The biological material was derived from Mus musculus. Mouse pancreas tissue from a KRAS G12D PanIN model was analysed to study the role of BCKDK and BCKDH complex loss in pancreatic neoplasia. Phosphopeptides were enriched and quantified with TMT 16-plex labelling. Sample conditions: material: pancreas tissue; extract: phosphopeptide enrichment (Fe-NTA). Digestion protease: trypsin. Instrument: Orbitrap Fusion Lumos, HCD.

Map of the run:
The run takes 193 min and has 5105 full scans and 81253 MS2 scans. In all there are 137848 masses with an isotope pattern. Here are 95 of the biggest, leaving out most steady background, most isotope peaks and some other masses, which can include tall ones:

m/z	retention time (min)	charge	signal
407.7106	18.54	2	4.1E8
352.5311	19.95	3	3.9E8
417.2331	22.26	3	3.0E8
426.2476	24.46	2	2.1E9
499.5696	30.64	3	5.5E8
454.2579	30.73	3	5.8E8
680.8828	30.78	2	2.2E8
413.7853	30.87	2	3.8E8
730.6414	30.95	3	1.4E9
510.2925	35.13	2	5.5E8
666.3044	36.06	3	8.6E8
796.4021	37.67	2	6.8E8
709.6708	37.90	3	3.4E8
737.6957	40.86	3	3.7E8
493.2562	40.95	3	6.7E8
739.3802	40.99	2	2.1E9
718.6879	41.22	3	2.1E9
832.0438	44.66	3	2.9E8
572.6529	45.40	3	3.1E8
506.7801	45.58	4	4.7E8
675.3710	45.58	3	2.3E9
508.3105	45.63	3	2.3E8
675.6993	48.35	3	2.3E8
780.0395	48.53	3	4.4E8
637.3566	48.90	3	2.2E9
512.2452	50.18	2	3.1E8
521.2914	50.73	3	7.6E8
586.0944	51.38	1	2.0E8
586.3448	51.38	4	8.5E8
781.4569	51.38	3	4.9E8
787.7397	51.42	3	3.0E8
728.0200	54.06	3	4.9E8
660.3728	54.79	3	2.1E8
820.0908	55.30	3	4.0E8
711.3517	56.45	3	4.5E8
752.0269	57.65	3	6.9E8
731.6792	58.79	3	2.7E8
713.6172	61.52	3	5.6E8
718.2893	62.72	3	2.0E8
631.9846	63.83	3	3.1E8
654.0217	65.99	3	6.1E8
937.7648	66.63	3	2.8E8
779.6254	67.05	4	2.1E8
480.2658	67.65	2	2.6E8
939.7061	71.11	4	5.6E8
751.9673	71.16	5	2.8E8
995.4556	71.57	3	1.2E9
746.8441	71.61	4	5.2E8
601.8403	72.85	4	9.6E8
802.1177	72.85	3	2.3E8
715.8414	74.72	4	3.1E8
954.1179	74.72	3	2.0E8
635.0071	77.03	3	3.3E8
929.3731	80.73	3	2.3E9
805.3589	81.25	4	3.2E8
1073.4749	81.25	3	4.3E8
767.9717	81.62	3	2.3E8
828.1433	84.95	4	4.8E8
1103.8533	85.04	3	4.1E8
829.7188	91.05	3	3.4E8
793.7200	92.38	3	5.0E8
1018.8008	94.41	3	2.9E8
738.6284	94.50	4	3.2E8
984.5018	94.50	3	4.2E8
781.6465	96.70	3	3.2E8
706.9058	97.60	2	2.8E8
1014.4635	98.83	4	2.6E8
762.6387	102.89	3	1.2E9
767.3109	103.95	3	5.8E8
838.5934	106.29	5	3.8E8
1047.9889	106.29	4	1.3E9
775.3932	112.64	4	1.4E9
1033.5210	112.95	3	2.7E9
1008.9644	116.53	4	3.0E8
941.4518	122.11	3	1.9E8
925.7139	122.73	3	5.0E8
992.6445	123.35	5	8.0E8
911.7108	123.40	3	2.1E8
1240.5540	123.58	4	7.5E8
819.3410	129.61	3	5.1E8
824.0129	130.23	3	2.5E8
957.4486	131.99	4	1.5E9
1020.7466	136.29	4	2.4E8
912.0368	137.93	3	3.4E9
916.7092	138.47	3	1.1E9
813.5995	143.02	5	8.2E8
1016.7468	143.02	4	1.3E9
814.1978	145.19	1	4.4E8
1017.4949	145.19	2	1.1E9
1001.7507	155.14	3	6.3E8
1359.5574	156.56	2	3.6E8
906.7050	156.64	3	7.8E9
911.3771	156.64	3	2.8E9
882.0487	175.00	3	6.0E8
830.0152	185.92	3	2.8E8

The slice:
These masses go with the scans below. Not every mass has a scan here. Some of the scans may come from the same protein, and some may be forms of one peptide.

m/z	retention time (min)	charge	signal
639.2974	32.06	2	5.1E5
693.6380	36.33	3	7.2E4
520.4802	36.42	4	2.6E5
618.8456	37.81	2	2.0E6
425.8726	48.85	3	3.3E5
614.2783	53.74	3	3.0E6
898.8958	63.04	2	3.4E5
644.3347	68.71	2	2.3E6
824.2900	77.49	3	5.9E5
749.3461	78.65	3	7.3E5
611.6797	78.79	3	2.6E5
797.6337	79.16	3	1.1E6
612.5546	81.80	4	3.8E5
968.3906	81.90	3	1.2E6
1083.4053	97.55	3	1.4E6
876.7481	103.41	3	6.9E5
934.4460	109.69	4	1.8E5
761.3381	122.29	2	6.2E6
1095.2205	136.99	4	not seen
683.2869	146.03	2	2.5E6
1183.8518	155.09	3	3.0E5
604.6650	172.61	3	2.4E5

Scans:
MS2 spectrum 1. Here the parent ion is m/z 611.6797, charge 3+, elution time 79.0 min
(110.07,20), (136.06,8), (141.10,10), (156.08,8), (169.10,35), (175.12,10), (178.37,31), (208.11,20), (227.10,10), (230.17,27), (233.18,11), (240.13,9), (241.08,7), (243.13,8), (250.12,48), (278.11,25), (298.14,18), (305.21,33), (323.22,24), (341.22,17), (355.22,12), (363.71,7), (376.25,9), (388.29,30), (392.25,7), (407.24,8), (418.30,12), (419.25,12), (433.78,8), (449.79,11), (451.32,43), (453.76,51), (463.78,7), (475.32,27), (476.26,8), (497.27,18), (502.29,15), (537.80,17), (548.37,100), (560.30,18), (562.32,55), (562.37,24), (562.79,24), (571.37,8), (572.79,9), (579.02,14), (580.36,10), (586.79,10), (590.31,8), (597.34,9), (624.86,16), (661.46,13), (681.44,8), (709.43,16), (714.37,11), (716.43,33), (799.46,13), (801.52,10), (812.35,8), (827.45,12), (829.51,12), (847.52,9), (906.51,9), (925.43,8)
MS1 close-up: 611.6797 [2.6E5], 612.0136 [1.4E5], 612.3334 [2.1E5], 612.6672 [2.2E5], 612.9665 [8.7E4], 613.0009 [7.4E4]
Ranking:
#1 [TMTpro]-LGPHQS[Phospho]PALPK[TMTpro] (prob. 99%)
Fragment assignments: 548.37 -> y2, 453.76 -> b6-H3PO4^2+, 451.32 -> y1, 305.21 -> tag ion, 475.32 -> b2, 110.07 -> imm H, 537.80 -> b8-H3PO4^2+, 709.43 -> b4, 502.29 -> b7-H3PO4^2+, 579.02 -> precursor-H3PO4^3+, 661.46 -> y3, 419.25 -> b5^2+, 418.30 -> b1, 355.22 -> b4^2+, 449.79 -> y6-H3PO4^2+, 586.79 -> b8^2+, 906.51 -> b6-H3PO4, 681.44 -> a4

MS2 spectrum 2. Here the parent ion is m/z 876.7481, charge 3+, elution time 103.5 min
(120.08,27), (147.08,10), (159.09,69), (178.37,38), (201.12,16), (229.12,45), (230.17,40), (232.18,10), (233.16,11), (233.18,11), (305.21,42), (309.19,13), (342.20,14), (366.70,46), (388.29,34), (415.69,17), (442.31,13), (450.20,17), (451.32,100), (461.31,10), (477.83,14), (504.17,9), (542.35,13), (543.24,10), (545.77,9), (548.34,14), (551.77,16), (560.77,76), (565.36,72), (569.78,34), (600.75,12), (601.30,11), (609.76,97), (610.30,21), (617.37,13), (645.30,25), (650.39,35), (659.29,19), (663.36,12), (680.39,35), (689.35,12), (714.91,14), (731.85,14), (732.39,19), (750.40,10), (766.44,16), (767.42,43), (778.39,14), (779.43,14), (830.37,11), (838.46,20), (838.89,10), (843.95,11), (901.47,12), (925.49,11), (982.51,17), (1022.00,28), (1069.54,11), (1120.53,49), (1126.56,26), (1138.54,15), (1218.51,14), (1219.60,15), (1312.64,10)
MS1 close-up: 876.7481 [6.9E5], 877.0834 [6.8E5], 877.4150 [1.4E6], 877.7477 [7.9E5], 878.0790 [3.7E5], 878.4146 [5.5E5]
Ranking:
#1 [TMTpro]-RS[Phospho]SDSWDVWGSGSASNNK[TMTpro] (prob. 85%)
#2 [TMTpro]-RSS[Phospho]DSWDVWGSGSASNNK[TMTpro] (prob. 15%)
Localization is not certain.
Fragment assignments, assuming the first: 451.32 -> y1, 609.76 -> b7^2+, 560.77 -> b7-H3PO4^2+, 565.36 -> y2, 159.09 -> imm W, 1120.53 -> b7-H3PO4, 366.70 -> b4-H3PO4^2+, 305.21 -> tag ion, 610.30 -> b2-H2O, 659.29 -> b8^2+, 732.39 -> b4-H3PO4, 450.20 -> b5-H2O^2+, 415.69 -> b4^2+, 766.44 -> y4, 1219.60 -> b8-H3PO4, 1218.51 -> b7, 731.85 -> b10-H3PO4^2+, 548.34 -> y2-NH3, 617.37 -> b3-H3PO4, 309.19 -> b3-H3PO4^2+, 600.75 -> b7-H2O^2+, 830.37 -> b4, 543.24 -> b6-H2O^2+, 461.31 -> b1, 504.17 -> internal DSWD

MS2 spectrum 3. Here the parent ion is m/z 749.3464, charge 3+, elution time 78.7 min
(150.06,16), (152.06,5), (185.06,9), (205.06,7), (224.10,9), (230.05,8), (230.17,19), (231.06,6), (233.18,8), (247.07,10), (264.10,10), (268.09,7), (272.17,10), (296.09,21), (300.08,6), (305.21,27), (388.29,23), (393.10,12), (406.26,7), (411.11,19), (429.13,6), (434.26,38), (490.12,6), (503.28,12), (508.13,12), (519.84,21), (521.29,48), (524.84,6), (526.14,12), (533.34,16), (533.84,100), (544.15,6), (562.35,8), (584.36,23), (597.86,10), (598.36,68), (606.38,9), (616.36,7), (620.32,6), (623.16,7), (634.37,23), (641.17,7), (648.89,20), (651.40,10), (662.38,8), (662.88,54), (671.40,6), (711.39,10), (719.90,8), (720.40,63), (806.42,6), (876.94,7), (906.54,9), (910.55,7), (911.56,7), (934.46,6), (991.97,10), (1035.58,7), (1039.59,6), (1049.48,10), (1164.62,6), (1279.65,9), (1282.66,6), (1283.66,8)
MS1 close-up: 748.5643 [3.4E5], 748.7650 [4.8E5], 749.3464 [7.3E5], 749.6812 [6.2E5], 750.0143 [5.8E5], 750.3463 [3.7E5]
Ranking:
#1 [TMTpro]-ESLK[TMTpro]EEDES[Dehydrated]DDDNM (prob. 70%)
#2 [TMTpro]-ESLK[TMTpro]EEDE[Dehydrated]SDDDNM (prob. 10%)
#3 [TMTpro]-ESLK[TMTpro]EEDESD[Dehydrated]DDNM (prob. 5%)
Localization is not certain.
Fragment assignments, assuming the first: 533.84 -> b4^2+, 598.36 -> b5^2+, 720.40 -> b7^2+, 662.88 -> b6^2+, 521.29 -> b2, 434.26 -> b1, 305.21 -> tag ion, 634.37 -> b3, 150.06 -> y1, 503.28 -> b2-H2O, 711.39 -> b7-H2O^2+, 247.07 -> y2-NH3, 991.97 -> b12^2+, 264.10 -> y2, 606.38 -> a3, 185.06 -> internal S[Dehydrated]D, 562.35 -> internal K[TMTpro]E, 406.26 -> a1, 876.94 -> b10^2+, 616.36 -> b3-H2O, 429.13 -> internal DES[Dehydrated]D, 934.46 -> b11^2+, 806.42 -> internal K[TMTpro]EED, 231.06 -> internal DD, 524.84 -> b4-H2O^2+, 300.08 -> internal S[Dehydrated]DD

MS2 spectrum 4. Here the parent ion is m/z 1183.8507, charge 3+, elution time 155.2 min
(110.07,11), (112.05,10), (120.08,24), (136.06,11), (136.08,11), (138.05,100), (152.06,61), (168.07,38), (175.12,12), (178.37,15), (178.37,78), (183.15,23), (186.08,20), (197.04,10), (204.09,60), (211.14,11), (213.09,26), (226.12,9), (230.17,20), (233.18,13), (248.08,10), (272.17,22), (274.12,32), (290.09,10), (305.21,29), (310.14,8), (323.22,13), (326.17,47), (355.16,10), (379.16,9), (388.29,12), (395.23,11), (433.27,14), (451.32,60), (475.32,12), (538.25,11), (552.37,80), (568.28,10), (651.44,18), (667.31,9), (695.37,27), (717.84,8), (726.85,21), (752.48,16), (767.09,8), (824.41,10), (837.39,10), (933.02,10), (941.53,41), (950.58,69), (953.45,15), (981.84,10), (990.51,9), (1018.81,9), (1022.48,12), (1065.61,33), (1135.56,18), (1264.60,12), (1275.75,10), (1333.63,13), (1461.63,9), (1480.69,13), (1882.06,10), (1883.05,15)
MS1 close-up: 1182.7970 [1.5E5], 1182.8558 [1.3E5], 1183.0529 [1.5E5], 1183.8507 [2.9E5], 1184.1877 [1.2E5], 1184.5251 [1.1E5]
Ranking: none found

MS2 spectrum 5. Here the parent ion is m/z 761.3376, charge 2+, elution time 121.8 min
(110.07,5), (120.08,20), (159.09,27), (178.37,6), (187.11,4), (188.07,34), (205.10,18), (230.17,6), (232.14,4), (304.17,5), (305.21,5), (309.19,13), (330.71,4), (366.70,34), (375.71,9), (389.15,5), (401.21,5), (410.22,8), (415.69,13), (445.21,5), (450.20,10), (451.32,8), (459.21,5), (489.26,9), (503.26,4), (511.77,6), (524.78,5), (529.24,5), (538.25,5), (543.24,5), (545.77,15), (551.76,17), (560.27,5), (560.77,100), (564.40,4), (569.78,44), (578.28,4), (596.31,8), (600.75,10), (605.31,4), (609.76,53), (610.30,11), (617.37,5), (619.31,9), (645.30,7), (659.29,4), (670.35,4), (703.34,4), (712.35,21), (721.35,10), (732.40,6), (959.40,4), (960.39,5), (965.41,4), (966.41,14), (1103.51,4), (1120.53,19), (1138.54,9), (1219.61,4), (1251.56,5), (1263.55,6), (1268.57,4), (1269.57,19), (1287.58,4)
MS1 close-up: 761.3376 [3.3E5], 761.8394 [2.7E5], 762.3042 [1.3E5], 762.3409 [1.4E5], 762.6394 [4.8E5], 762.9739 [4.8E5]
Against scan 2, this peptide measures about 1106.56 Da lighter. Shared peaks include that scan's b4^2+, b7^2+ and b8^2+.
Ranking:
#1 [TMTpro]-RSS[Phospho]DSWDVW (prob. 55%)
#2 [TMTpro]-RS[Phospho]SDSWDVW (prob. 40%)
Localization is not certain.
Fragment assignments, assuming the first: 560.77 -> b7-H3PO4^2+, 609.76 -> b7^2+, 366.70 -> b4-H3PO4^2+, 159.09 -> imm W, 712.35 -> precursor-H3PO4^2+, 1120.53 -> b7-H3PO4, 205.10 -> y1, 415.69 -> b4^2+, 610.30 -> b8-H3PO4^2+, 450.20 -> b5-H2O^2+, 600.75 -> b7-H2O^2+, 410.22 -> b5-H3PO4^2+, 732.40 -> b4-H3PO4, 304.17 -> y2, 617.37 -> b3-H3PO4, 389.15 -> internal DSW, 305.21 -> tag ion, 543.24 -> b6-H2O^2+, 459.21 -> b5^2+, 503.26 -> b6-H3PO4^2+, 659.29 -> b8^2+, 1219.61 -> b8-H3PO4

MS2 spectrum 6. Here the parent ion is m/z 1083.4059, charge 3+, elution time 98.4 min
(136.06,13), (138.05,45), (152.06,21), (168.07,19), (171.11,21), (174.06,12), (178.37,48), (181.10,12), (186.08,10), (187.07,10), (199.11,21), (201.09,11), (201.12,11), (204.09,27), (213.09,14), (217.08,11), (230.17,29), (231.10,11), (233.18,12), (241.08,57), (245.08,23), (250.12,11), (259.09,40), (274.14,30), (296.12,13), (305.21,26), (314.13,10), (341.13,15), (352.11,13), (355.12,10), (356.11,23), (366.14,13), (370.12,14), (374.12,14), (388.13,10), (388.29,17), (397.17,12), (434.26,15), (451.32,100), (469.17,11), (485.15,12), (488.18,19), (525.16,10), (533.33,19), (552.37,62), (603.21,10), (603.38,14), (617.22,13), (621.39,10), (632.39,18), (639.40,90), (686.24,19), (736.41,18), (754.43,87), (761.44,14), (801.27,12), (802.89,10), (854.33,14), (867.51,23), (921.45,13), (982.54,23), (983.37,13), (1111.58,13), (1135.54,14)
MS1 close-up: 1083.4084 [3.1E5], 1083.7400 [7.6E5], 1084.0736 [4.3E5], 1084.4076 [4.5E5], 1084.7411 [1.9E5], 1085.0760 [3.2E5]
Ranking:
#1 [Acetyl]-MDPTC[Carbamidomethyl]EES[Phospho]PAEDS[Phospho]NNEEEDLDSTK[TMTpro] (prob. 45%)
#2 [Acetyl]-MDPT[Phospho]C[Carbamidomethyl]EES[Phospho]PAEDSNNEEEDLDSTK[TMTpro] (prob. 35%)
Localization is not certain.
Fragment assignments, assuming the first: 451.32 -> y1, 639.40 -> y3, 754.43 -> y4, 552.37 -> y2, 305.21 -> tag ion, 356.11 -> internal EED-H2O, 867.51 -> y5, 982.54 -> y6, 488.18 -> internal PTC[Carbamidomethyl]E, 736.41 -> y4-H2O, 434.26 -> y5^2+, 374.12 -> internal EED, 370.12 -> internal EEE-H2O, 296.12 -> internal DPT-H2O, 617.22 -> internal PTC[Carbamidomethyl]EE, 1111.58 -> y7, 174.06 -> b1, 469.17 -> b4-H2O, 314.13 -> internal DPT, 621.39 -> y3-H2O, 388.13 -> internal EEE

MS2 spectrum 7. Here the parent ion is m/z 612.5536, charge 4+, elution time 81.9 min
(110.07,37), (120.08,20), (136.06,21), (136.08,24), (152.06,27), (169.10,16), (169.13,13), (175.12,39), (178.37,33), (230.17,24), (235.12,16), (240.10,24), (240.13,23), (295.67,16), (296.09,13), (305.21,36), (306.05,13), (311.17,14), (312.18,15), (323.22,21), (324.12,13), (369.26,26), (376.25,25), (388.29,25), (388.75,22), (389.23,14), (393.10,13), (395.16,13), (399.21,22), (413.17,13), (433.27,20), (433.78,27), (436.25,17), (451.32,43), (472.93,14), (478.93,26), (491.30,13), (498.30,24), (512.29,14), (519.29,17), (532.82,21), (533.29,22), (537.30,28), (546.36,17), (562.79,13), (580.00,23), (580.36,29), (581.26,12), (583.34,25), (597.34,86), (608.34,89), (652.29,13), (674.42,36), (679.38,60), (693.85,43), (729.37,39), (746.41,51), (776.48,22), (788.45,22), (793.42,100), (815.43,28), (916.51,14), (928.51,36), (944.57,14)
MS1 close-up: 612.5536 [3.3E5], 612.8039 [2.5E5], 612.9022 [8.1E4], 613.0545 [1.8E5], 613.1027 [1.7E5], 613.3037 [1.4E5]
Ranking:
#1 [TMTpro]-MTAANVAYGTHLS[Phospho]PHLSHR (prob. 99%)
Fragment assignments: 793.42 -> b5, 608.34 -> b3, 679.38 -> b4, 746.41 -> y6, 693.85 -> y12-H3PO4^2+, 175.12 -> y1, 729.37 -> y6-NH3, 110.07 -> imm H, 305.21 -> tag ion, 928.51 -> y8-H3PO4, 537.30 -> b2, 815.43 -> y7-H3PO4, 136.08 -> imm Y, 399.21 -> y3, 533.29 -> y9-H3PO4^2+, 436.25 -> b1, 519.29 -> b2-H2O, 235.12 -> internal PH, 312.18 -> y2, 512.29 -> y4

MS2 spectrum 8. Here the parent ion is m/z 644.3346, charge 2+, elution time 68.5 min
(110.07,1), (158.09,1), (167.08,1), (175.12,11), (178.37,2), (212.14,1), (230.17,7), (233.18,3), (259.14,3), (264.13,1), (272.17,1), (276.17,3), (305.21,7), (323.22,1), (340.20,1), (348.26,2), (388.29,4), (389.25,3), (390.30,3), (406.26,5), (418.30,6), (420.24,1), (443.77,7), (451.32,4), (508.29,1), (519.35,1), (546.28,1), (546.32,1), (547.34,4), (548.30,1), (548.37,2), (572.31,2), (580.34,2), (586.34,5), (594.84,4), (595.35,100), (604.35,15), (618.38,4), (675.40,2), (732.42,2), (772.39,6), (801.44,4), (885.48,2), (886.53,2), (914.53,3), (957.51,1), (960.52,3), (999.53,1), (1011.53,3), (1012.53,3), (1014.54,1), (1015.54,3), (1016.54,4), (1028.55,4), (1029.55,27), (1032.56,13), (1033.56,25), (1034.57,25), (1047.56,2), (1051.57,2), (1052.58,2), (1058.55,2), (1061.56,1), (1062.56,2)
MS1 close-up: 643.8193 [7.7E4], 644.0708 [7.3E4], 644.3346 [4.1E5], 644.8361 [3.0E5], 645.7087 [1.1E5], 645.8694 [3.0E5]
Ranking:
#1 [TMTpro]-LEAGGS[Phospho]LTR (prob. 99%)
Fragment assignments: 595.35 -> precursor-H3PO4^2+, 175.12 -> y1, 305.21 -> tag ion, 772.39 -> y8-H3PO4, 418.30 -> b1, 547.34 -> b2, 618.38 -> b3, 801.44 -> b6-H3PO4, 914.53 -> b7-H3PO4, 389.25 -> y3, 276.17 -> y2, 390.30 -> a1, 259.14 -> y2-NH3, 572.31 -> y6-H3PO4, 675.40 -> b4, 732.42 -> b5, 158.09 -> y1-NH3, 519.35 -> a2

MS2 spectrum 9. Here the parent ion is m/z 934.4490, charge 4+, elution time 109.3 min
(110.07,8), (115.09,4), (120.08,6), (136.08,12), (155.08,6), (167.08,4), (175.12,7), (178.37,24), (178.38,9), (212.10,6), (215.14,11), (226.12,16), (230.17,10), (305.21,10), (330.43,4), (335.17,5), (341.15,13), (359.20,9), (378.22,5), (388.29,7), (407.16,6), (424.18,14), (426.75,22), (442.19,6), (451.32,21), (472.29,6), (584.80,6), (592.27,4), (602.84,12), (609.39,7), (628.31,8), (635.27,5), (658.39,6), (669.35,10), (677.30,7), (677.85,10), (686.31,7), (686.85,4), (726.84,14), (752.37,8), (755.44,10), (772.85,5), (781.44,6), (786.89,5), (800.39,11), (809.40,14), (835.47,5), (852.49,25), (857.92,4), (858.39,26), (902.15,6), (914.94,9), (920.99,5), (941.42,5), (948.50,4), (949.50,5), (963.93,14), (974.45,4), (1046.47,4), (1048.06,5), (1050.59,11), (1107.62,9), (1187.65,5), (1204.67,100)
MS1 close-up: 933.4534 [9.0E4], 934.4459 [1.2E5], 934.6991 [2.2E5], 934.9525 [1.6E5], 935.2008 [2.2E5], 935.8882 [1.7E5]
Ranking:
#1 [TMTpro]-T[Phospho]SSDSALHTSVMNPNPQDTYPGPTPPSVLPSR (prob. 30%)
#2 [TMTpro]-TS[Phospho]SDSALHTSVMNPNPQDTYPGPTPPSVLPSR (prob. 25%)
#3 [TMTpro]-TSSDS[Phospho]ALHTSVMNPNPQDTYPGPTPPSVLPSR (prob. 20%)
#4 [TMTpro]-TSS[Phospho]DSALHTSVMNPNPQDTYPGPTPPSVLPSR (prob. 20%)
Localization is not certain.
Fragment assignments, assuming the first: 1204.67 -> y12, 858.39 -> b13^2+, 852.49 -> y8, 426.75 -> y8^2+, 226.12 -> internal PQ, 963.93 -> b15^2+, 809.40 -> b13-H3PO4^2+, 726.84 -> b11-H2O^2+, 341.15 -> internal PQD, 602.84 -> y12^2+, 136.08 -> imm Y, 1050.59 -> y10, 755.44 -> y7, 305.21 -> tag ion, 1107.62 -> y11, 359.20 -> y3, 914.94 -> b15-H3PO4^2+, 110.07 -> imm H, 752.37 -> b12-H3PO4^2+, 686.31 -> b10^2+, 677.30 -> b10-H2O^2+, 175.12 -> y1, 442.19 -> internal PQDT, 472.29 -> y4, 212.10 -> internal NP, 658.39 -> y6, 155.08 -> internal PG, 1187.65 -> y12-NH3, 835.47 -> y8-NH3, 378.22 -> y7^2+, 1046.47 -> b7, 686.85 -> b11-H3PO4^2+, 592.27 -> b8^2+, 948.50 -> b7-H3PO4, 857.92 -> b14-H3PO4^2+

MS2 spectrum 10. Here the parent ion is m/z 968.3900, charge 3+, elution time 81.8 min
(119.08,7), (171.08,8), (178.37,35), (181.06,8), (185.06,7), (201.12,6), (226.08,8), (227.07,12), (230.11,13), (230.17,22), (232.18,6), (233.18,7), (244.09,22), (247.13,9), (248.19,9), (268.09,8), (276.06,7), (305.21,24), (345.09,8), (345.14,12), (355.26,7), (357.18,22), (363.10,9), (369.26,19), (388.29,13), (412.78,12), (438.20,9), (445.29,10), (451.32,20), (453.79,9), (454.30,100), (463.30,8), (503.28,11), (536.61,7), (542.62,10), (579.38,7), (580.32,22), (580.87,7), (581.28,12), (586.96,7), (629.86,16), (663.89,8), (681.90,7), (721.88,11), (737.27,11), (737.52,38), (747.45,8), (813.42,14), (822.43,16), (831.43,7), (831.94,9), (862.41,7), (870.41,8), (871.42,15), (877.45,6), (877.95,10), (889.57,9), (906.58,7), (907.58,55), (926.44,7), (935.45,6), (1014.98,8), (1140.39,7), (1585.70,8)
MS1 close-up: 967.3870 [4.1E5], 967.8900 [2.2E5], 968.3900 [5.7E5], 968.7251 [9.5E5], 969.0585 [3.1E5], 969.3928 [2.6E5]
Ranking:
#1 [TMTpro]-K[TMTpro]ST[Phospho]PGVSDDS[Phospho]DQC[Carbamidomethyl]DS[Phospho]TQDI (prob. 25%)
#2 [TMTpro]-K[TMTpro]ST[Phospho]PGVS[Phospho]DDSDQC[Carbamidomethyl]DS[Phospho]TQDI (prob. 20%)
#3 [TMTpro]-K[TMTpro]ST[Phospho]PGVS[Phospho]DDS[Phospho]DQC[Carbamidomethyl]DSTQDI (prob. 15%)
#4 [TMTpro]-K[TMTpro]ST[Phospho]PGVSDDS[Phospho]DQC[Carbamidomethyl]DST[Phospho]QDI (prob. 10%)
Localization is not certain.
Fragment assignments, assuming the first: 454.30 -> b3-H3PO4^2+, 907.58 -> b3-H3PO4, 737.52 -> b1, 305.21 -> tag ion, 357.18 -> y3-H2O, 580.32 -> b5^2+, 369.26 -> b1^2+, 629.86 -> b6^2+, 412.78 -> b2^2+, 345.14 -> internal TQD, 721.88 -> b8-H2O^2+, 503.28 -> b3^2+, 247.13 -> y2, 681.90 -> b8-H3PO4^2+, 580.87 -> b6-H3PO4^2+

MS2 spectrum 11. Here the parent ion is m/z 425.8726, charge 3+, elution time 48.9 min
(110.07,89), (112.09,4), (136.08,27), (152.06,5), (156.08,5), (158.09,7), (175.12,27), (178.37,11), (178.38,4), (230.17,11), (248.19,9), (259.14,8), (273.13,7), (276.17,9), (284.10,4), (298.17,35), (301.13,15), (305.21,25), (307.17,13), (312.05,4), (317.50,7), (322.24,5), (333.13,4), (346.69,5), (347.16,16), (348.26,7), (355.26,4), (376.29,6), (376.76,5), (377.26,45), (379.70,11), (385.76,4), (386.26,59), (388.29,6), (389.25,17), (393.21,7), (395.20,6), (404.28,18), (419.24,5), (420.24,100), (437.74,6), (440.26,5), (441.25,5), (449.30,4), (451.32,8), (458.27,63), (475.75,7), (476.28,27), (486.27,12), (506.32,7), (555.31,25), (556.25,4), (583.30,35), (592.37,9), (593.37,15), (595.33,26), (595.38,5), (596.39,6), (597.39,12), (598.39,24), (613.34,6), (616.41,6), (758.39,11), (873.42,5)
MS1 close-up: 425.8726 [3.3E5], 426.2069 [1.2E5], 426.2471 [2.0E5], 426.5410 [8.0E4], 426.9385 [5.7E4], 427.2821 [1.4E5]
Ranking:
#1 [TMTpro]-DYHS[Phospho]LTR (prob. 99%)
Fragment assignments: 420.24 -> b1, 110.07 -> imm H, 458.27 -> y4-H3PO4, 583.30 -> b2, 298.17 -> y5-H3PO4^2+, 136.08 -> imm Y, 175.12 -> y1, 595.33 -> y5-H3PO4, 555.31 -> a2, 305.21 -> tag ion, 389.25 -> y3, 347.16 -> y5^2+, 301.13 -> internal YH, 379.70 -> y6-H3PO4^2+, 758.39 -> y6-H3PO4, 276.17 -> y2, 259.14 -> y2-NH3, 158.09 -> y1-NH3, 273.13 -> internal YH-CO, 393.21 -> precursor-H3PO4^3+, 395.20 -> b4-H3PO4^2+, 112.09 -> imm R-NH3, 556.25 -> y4

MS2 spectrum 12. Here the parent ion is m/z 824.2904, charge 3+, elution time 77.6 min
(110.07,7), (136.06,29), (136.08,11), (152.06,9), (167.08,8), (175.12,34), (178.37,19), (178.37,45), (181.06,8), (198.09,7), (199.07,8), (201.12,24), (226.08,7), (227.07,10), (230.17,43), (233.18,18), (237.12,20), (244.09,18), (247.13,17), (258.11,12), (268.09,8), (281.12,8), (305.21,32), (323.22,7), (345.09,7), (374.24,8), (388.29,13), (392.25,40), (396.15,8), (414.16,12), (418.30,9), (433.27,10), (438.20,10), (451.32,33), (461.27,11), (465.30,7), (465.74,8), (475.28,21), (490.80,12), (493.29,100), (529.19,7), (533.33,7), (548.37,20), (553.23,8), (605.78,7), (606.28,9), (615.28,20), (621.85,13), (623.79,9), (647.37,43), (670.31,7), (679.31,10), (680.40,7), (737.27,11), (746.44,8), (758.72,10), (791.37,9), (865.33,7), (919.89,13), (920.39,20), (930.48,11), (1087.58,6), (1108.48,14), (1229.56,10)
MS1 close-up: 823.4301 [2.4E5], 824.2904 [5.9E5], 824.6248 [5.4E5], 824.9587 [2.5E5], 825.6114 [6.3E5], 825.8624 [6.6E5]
Ranking:
#1 [TMTpro]-STPGVS[Phospho]DDS[Phospho]DQC[Carbamidomethyl]DS[Phospho]TQDI (prob. 50%)
#2 [TMTpro]-STPGVS[Phospho]DDS[Phospho]DQC[Carbamidomethyl]DST[Phospho]QDI (prob. 25%)
#3 [TMTpro]-STPGVS[Phospho]DDSDQC[Carbamidomethyl]DS[Phospho]T[Phospho]QDI (prob. 15%)
Localization is not certain.
Fragment assignments, assuming the first: 493.29 -> b2, 647.37 -> b4, 392.25 -> b1, 305.21 -> tag ion, 475.28 -> b2-H2O, 247.13 -> y2, 930.48 -> b7-H3PO4, 746.44 -> b5, 465.30 -> a2

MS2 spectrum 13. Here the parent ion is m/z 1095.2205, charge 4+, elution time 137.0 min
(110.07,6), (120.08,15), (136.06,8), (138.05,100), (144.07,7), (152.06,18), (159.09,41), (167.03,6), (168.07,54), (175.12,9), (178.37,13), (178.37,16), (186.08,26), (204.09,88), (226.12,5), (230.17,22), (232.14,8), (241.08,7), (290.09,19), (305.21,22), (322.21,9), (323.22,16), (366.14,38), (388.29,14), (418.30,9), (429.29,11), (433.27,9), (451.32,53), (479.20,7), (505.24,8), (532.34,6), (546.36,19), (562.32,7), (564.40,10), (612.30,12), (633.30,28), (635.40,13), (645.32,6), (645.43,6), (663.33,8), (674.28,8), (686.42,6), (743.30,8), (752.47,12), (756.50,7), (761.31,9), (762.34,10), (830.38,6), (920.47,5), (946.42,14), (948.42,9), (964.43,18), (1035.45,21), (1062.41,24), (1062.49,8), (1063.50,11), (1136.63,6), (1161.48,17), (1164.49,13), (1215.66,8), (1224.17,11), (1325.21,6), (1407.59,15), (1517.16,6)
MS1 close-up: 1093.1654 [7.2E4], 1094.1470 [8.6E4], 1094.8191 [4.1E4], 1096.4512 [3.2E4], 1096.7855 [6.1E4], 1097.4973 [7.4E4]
Ranking:
#1 [TMTpro]-SS[Phospho]DSWDVWGSGSASNNK[TMTpro]NSNSDGWESWEGASGEGR (prob. 55%)
#2 [TMTpro]-S[Phospho]SDSWDVWGSGSASNNK[TMTpro]NSNSDGWESWEGASGEGR (prob. 35%)
Localization is not certain.
Fragment assignments, assuming the first: 159.09 -> imm W, 633.30 -> y7, 1062.41 -> b6, 305.21 -> tag ion, 1035.45 -> y10, 964.43 -> b6-H3PO4, 1161.48 -> b7, 1407.59 -> y13, 1164.49 -> y11, 1063.50 -> b7-H3PO4, 762.34 -> y8, 175.12 -> y1, 761.31 -> b4, 948.42 -> y9, 232.14 -> y2, 743.30 -> b4-H2O, 505.24 -> y5, 674.28 -> b3, 663.33 -> b4-H3PO4

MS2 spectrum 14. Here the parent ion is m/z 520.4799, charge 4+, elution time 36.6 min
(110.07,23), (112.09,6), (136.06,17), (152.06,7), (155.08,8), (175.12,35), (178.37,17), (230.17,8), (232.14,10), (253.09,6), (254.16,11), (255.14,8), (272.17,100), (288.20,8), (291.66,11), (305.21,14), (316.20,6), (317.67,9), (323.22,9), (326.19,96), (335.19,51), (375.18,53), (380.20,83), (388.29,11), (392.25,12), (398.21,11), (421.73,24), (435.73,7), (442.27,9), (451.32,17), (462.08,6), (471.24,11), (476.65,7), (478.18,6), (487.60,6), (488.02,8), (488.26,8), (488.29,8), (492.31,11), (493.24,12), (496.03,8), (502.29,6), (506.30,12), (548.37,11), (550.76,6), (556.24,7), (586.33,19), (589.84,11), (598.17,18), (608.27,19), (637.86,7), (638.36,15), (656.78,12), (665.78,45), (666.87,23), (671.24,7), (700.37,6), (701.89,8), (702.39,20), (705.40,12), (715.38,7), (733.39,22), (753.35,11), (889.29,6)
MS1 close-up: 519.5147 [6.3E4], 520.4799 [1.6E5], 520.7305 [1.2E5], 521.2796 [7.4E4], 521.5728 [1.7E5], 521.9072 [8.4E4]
Ranking:
#1 [TMTpro]-HGSFHDDDDPRGS[Phospho]PR (prob. 99%)
Fragment assignments: 272.17 -> y2, 326.19 -> y6-H3PO4^2+, 375.18 -> y6^2+, 665.78 -> b9^2+, 175.12 -> y1, 110.07 -> imm H, 733.39 -> b4, 586.33 -> b3, 608.27 -> b8^2+, 305.21 -> tag ion, 656.78 -> b9-H2O^2+, 493.24 -> b6^2+, 705.40 -> a4, 398.21 -> y4-H3PO4, 254.16 -> y2-H2O, 442.27 -> b1, 255.14 -> y2-NH3, 435.73 -> b5^2+, 556.24 -> y10-H3PO4^2+, 715.38 -> b4-H2O, 478.18 -> y4-H2O, 112.09 -> imm R-NH3, 253.09 -> internal HD, 550.76 -> b7^2+

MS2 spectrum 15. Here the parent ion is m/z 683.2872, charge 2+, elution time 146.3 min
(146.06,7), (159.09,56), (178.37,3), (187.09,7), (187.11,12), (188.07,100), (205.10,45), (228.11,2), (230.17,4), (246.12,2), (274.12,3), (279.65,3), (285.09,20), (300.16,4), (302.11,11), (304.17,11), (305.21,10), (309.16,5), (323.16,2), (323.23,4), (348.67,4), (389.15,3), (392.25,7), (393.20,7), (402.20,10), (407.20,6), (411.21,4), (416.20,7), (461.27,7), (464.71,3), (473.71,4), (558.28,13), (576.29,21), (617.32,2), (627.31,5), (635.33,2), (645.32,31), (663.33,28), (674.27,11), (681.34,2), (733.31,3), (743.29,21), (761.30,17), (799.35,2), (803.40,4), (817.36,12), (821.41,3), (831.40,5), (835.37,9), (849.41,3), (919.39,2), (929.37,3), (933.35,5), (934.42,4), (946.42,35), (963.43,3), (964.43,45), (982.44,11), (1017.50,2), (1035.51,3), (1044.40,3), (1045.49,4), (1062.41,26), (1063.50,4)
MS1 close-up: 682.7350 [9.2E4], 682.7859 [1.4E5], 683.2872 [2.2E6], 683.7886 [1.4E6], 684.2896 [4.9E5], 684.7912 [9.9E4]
Ranking:
#1 [TMTpro]-SS[Phospho]DSWDVW (prob. 98%)
Fragment assignments: 159.09 -> imm W, 205.10 -> y1, 964.43 -> b6-H3PO4, 663.33 -> b4-H3PO4, 1062.41 -> b6, 743.29 -> b4-H2O, 576.29 -> b3-H3PO4, 761.30 -> b4, 302.11 -> internal WD, 674.27 -> b3, 304.17 -> y2, 305.21 -> tag ion, 461.27 -> b2-H3PO4, 392.25 -> b1, 187.09 -> y1-H2O, 1063.50 -> b7-H3PO4, 274.12 -> internal SW, 929.37 -> b5-H2O, 849.41 -> b5-H3PO4, 733.31 -> a4, 1044.40 -> b6-H2O, 389.15 -> internal DSW, 246.12 -> internal SW-CO

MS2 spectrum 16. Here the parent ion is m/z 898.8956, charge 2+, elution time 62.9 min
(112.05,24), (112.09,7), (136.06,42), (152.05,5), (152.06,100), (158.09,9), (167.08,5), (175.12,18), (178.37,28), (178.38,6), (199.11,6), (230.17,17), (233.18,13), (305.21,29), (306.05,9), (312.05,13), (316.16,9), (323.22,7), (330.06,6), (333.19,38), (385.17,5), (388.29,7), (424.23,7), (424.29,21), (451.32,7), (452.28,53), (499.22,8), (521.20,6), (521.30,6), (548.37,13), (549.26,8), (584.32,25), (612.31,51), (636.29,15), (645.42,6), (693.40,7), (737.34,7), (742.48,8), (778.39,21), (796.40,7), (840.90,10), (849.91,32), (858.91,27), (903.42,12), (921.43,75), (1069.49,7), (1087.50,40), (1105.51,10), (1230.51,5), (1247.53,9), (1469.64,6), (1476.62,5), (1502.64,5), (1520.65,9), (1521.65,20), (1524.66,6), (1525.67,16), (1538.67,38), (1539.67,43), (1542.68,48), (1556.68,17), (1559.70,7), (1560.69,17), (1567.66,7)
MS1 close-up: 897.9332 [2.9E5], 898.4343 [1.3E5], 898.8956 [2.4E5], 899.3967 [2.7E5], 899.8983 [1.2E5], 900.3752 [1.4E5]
Ranking:
#1 [TMTpro]-FC[Carbamidomethyl]PS[Phospho]PSTSSEGTR (prob. 95%)
Fragment assignments: 921.43 -> y9, 452.28 -> b1, 612.31 -> b2, 1087.50 -> y11-H3PO4, 333.19 -> y3, 849.91 -> precursor-H3PO4^2+, 305.21 -> tag ion, 584.32 -> a2, 778.39 -> b4-H3PO4, 424.29 -> a1, 175.12 -> y1, 636.29 -> y6, 903.42 -> y9-H2O, 1247.53 -> y12-H3PO4, 158.09 -> y1-NH3, 316.16 -> y3-NH3, 549.26 -> y5, 737.34 -> y7, 112.09 -> imm R-NH3, 1230.51 -> b8-H2O

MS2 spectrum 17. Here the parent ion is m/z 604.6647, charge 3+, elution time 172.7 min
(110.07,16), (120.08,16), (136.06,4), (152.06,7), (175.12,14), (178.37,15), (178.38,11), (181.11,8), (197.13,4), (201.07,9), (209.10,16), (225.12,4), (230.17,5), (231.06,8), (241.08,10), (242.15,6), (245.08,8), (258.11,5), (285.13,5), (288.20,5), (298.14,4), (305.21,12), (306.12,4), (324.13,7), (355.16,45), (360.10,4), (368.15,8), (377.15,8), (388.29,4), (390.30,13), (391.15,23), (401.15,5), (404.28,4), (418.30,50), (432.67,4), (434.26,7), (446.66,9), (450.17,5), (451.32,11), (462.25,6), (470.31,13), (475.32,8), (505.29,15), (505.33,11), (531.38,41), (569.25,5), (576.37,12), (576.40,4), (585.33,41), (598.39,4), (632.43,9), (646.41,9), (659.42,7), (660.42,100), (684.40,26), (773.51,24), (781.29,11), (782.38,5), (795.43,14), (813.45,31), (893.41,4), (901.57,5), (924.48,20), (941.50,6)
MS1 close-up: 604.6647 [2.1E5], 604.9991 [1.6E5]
Ranking:
#1 [TMTpro]-LLELQEVDS[Phospho]LLR (prob. 99%)
Fragment assignments: 660.42 -> b3, 418.30 -> b1, 531.38 -> b2, 585.33 -> y5-H3PO4, 813.45 -> y7-H3PO4, 684.40 -> y6-H3PO4, 773.51 -> b4, 175.12 -> y1, 390.30 -> a1, 470.31 -> y4-H3PO4, 305.21 -> tag ion, 632.43 -> a3, 941.50 -> y8-H3PO4, 242.15 -> internal LQ, 258.11 -> internal QE, 288.20 -> y2, 901.57 -> b5, 782.38 -> y6, 893.41 -> y7-H2O

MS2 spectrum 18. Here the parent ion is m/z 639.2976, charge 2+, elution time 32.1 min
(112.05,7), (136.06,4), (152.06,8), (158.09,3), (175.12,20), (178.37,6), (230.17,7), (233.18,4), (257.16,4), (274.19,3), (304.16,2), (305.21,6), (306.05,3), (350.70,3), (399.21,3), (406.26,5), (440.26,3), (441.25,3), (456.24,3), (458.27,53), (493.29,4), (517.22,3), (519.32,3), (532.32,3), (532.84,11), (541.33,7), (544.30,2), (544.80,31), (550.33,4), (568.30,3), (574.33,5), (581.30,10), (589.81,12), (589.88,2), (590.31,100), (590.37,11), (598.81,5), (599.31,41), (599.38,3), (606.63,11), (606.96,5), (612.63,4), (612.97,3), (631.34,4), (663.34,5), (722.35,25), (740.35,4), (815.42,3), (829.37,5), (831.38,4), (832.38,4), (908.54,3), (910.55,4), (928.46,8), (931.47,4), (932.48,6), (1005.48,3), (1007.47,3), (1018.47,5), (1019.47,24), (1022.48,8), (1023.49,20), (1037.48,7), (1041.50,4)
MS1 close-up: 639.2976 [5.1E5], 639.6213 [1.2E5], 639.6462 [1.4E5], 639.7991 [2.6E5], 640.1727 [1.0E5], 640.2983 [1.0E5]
Ranking:
#1 [TMTpro]-TSC[Carbamidomethyl]S[Phospho]PSVR (prob. 98%)
Fragment assignments: 590.31 -> precursor-H3PO4^2+, 458.27 -> y4, 722.35 -> b4-H3PO4, 175.12 -> y1, 305.21 -> tag ion, 406.26 -> b1, 493.29 -> b2, 257.16 -> y2-NH3, 274.19 -> y2, 441.25 -> y4-NH3, 158.09 -> y1-NH3, 440.26 -> y4-H2O

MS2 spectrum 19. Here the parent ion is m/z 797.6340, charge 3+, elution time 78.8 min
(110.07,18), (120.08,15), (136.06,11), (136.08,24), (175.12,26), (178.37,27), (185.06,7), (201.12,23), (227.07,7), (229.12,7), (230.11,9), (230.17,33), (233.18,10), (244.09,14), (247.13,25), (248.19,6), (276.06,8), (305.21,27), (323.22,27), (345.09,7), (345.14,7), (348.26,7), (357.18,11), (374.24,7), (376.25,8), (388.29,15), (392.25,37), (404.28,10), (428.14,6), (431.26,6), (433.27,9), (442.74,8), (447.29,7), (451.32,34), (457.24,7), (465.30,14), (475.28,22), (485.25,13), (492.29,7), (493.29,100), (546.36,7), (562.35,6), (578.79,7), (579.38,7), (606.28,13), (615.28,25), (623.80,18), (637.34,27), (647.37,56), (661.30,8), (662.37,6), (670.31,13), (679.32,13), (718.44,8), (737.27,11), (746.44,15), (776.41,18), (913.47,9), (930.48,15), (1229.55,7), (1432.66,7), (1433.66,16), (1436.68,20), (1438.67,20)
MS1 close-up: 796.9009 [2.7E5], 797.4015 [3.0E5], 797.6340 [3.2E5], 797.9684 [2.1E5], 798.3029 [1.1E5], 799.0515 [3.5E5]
Ranking:
#1 [TMTpro]-STPGVS[Phospho]DDS[Phospho]DQC[Carbamidomethyl]DSTQDI (prob. 40%)
#2 [TMTpro]-STPGVS[Phospho]DDSDQC[Carbamidomethyl]DS[Phospho]TQDI (prob. 30%)
#3 [TMTpro]-STPGVSDDS[Phospho]DQC[Carbamidomethyl]DS[Phospho]TQDI (prob. 10%)
#4 [TMTpro]-STPGVS[Phospho]DDSDQC[Carbamidomethyl]DST[Phospho]QDI (prob. 10%)
Localization is not certain.
Fragment assignments, assuming the first: 493.29 -> b2, 647.37 -> b4, 392.25 -> b1, 305.21 -> tag ion, 247.13 -> y2, 475.28 -> b2-H2O, 930.48 -> b7-H3PO4, 746.44 -> b5, 465.30 -> a2, 357.18 -> y3-H2O, 718.44 -> a5, 345.14 -> internal TQD, 229.12 -> y2-H2O, 562.35 -> a3

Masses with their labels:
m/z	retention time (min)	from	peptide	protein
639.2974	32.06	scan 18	[TMTpro]-TSC[Carbamidomethyl]S[Phospho]PSVR	Spen
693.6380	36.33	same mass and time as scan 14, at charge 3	[TMTpro]-HGSFHDDDDPRGS[Phospho]PR	Spen
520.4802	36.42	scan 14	[TMTpro]-HGSFHDDDDPRGS[Phospho]PR	Spen
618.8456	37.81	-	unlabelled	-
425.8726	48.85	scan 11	[TMTpro]-DYHS[Phospho]LTR	Itgb4
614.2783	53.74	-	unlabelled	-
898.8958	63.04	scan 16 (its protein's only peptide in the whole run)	[TMTpro]-FC[Carbamidomethyl]PS[Phospho]PSTSSEGTR	Dck (rests on one peptide)
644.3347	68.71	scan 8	[TMTpro]-LEAGGS[Phospho]LTR	Itgb4
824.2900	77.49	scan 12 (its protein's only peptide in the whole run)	[TMTpro]-STPGVS[Phospho]DDS[Phospho]DQC[Carbamidomethyl]DS[Phospho]TQDI (site uncertain)	Dtnbp1 (rests on one peptide)
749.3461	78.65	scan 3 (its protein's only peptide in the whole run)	[TMTpro]-ESLK[TMTpro]EEDES[Dehydrated]DDDNM (site uncertain)	Psma3 (rests on one peptide)
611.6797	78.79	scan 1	[TMTpro]-LGPHQS[Phospho]PALPK[TMTpro]	Farp1
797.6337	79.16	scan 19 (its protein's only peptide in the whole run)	[TMTpro]-STPGVS[Phospho]DDS[Phospho]DQC[Carbamidomethyl]DSTQDI (site uncertain)	Dtnbp1 (rests on one peptide)
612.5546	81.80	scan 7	[TMTpro]-MTAANVAYGTHLS[Phospho]PHLSHR	Itgb4
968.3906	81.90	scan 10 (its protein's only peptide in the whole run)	[TMTpro]-K[TMTpro]ST[Phospho]PGVSDDS[Phospho]DQC[Carbamidomethyl]DS[Phospho]TQDI (only a guess)	Dtnbp1, if the peptide is right (rests on one peptide)
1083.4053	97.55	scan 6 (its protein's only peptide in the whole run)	[Acetyl]-MDPTC[Carbamidomethyl]EES[Phospho]PAEDS[Phospho]NNEEEDLDSTK[TMTpro] (site uncertain)	Wdr55 (rests on one peptide)
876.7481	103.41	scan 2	[TMTpro]-RS[Phospho]SDSWDVWGSGSASNNK[TMTpro] (site uncertain)	Arfgap1
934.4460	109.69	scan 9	[TMTpro]-T[Phospho]SSDSALHTSVMNPNPQDTYPGPTPPSVLPSR (site uncertain)	Crtc2
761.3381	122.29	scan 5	[TMTpro]-RSS[Phospho]DSWDVW (site uncertain)	Arfgap1
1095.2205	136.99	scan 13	[TMTpro]-SS[Phospho]DSWDVWGSGSASNNK[TMTpro]NSNSDGWESWEGASGEGR (site uncertain)	Arfgap1
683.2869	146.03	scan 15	[TMTpro]-SS[Phospho]DSWDVW	Arfgap1
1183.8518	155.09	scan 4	unlabelled	-
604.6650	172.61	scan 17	[TMTpro]-LLELQEVDS[Phospho]LLR	Itgb4

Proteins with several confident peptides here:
- Scans 2, 5, 13 and 15: 4 peptides of ADP-ribosylation factor GTPase-activating protein 1 (Arfgap1, Q9EPJ9). These scans cover residues 358-393 of its 414 residues.
- Scans 7, 8, 11 and 17: 4 peptides of Integrin beta-4 (Itgb4, A2A863). These scans cover residues 1063-1074, 1458-1476, 1487-1493 and 1782-1790 of its 1818 residues.
- Scans 14 and 18: 2 peptides of Msx2-interacting protein (Spen, Q62504). These scans cover residues 1273-1295 of its 3644 residues.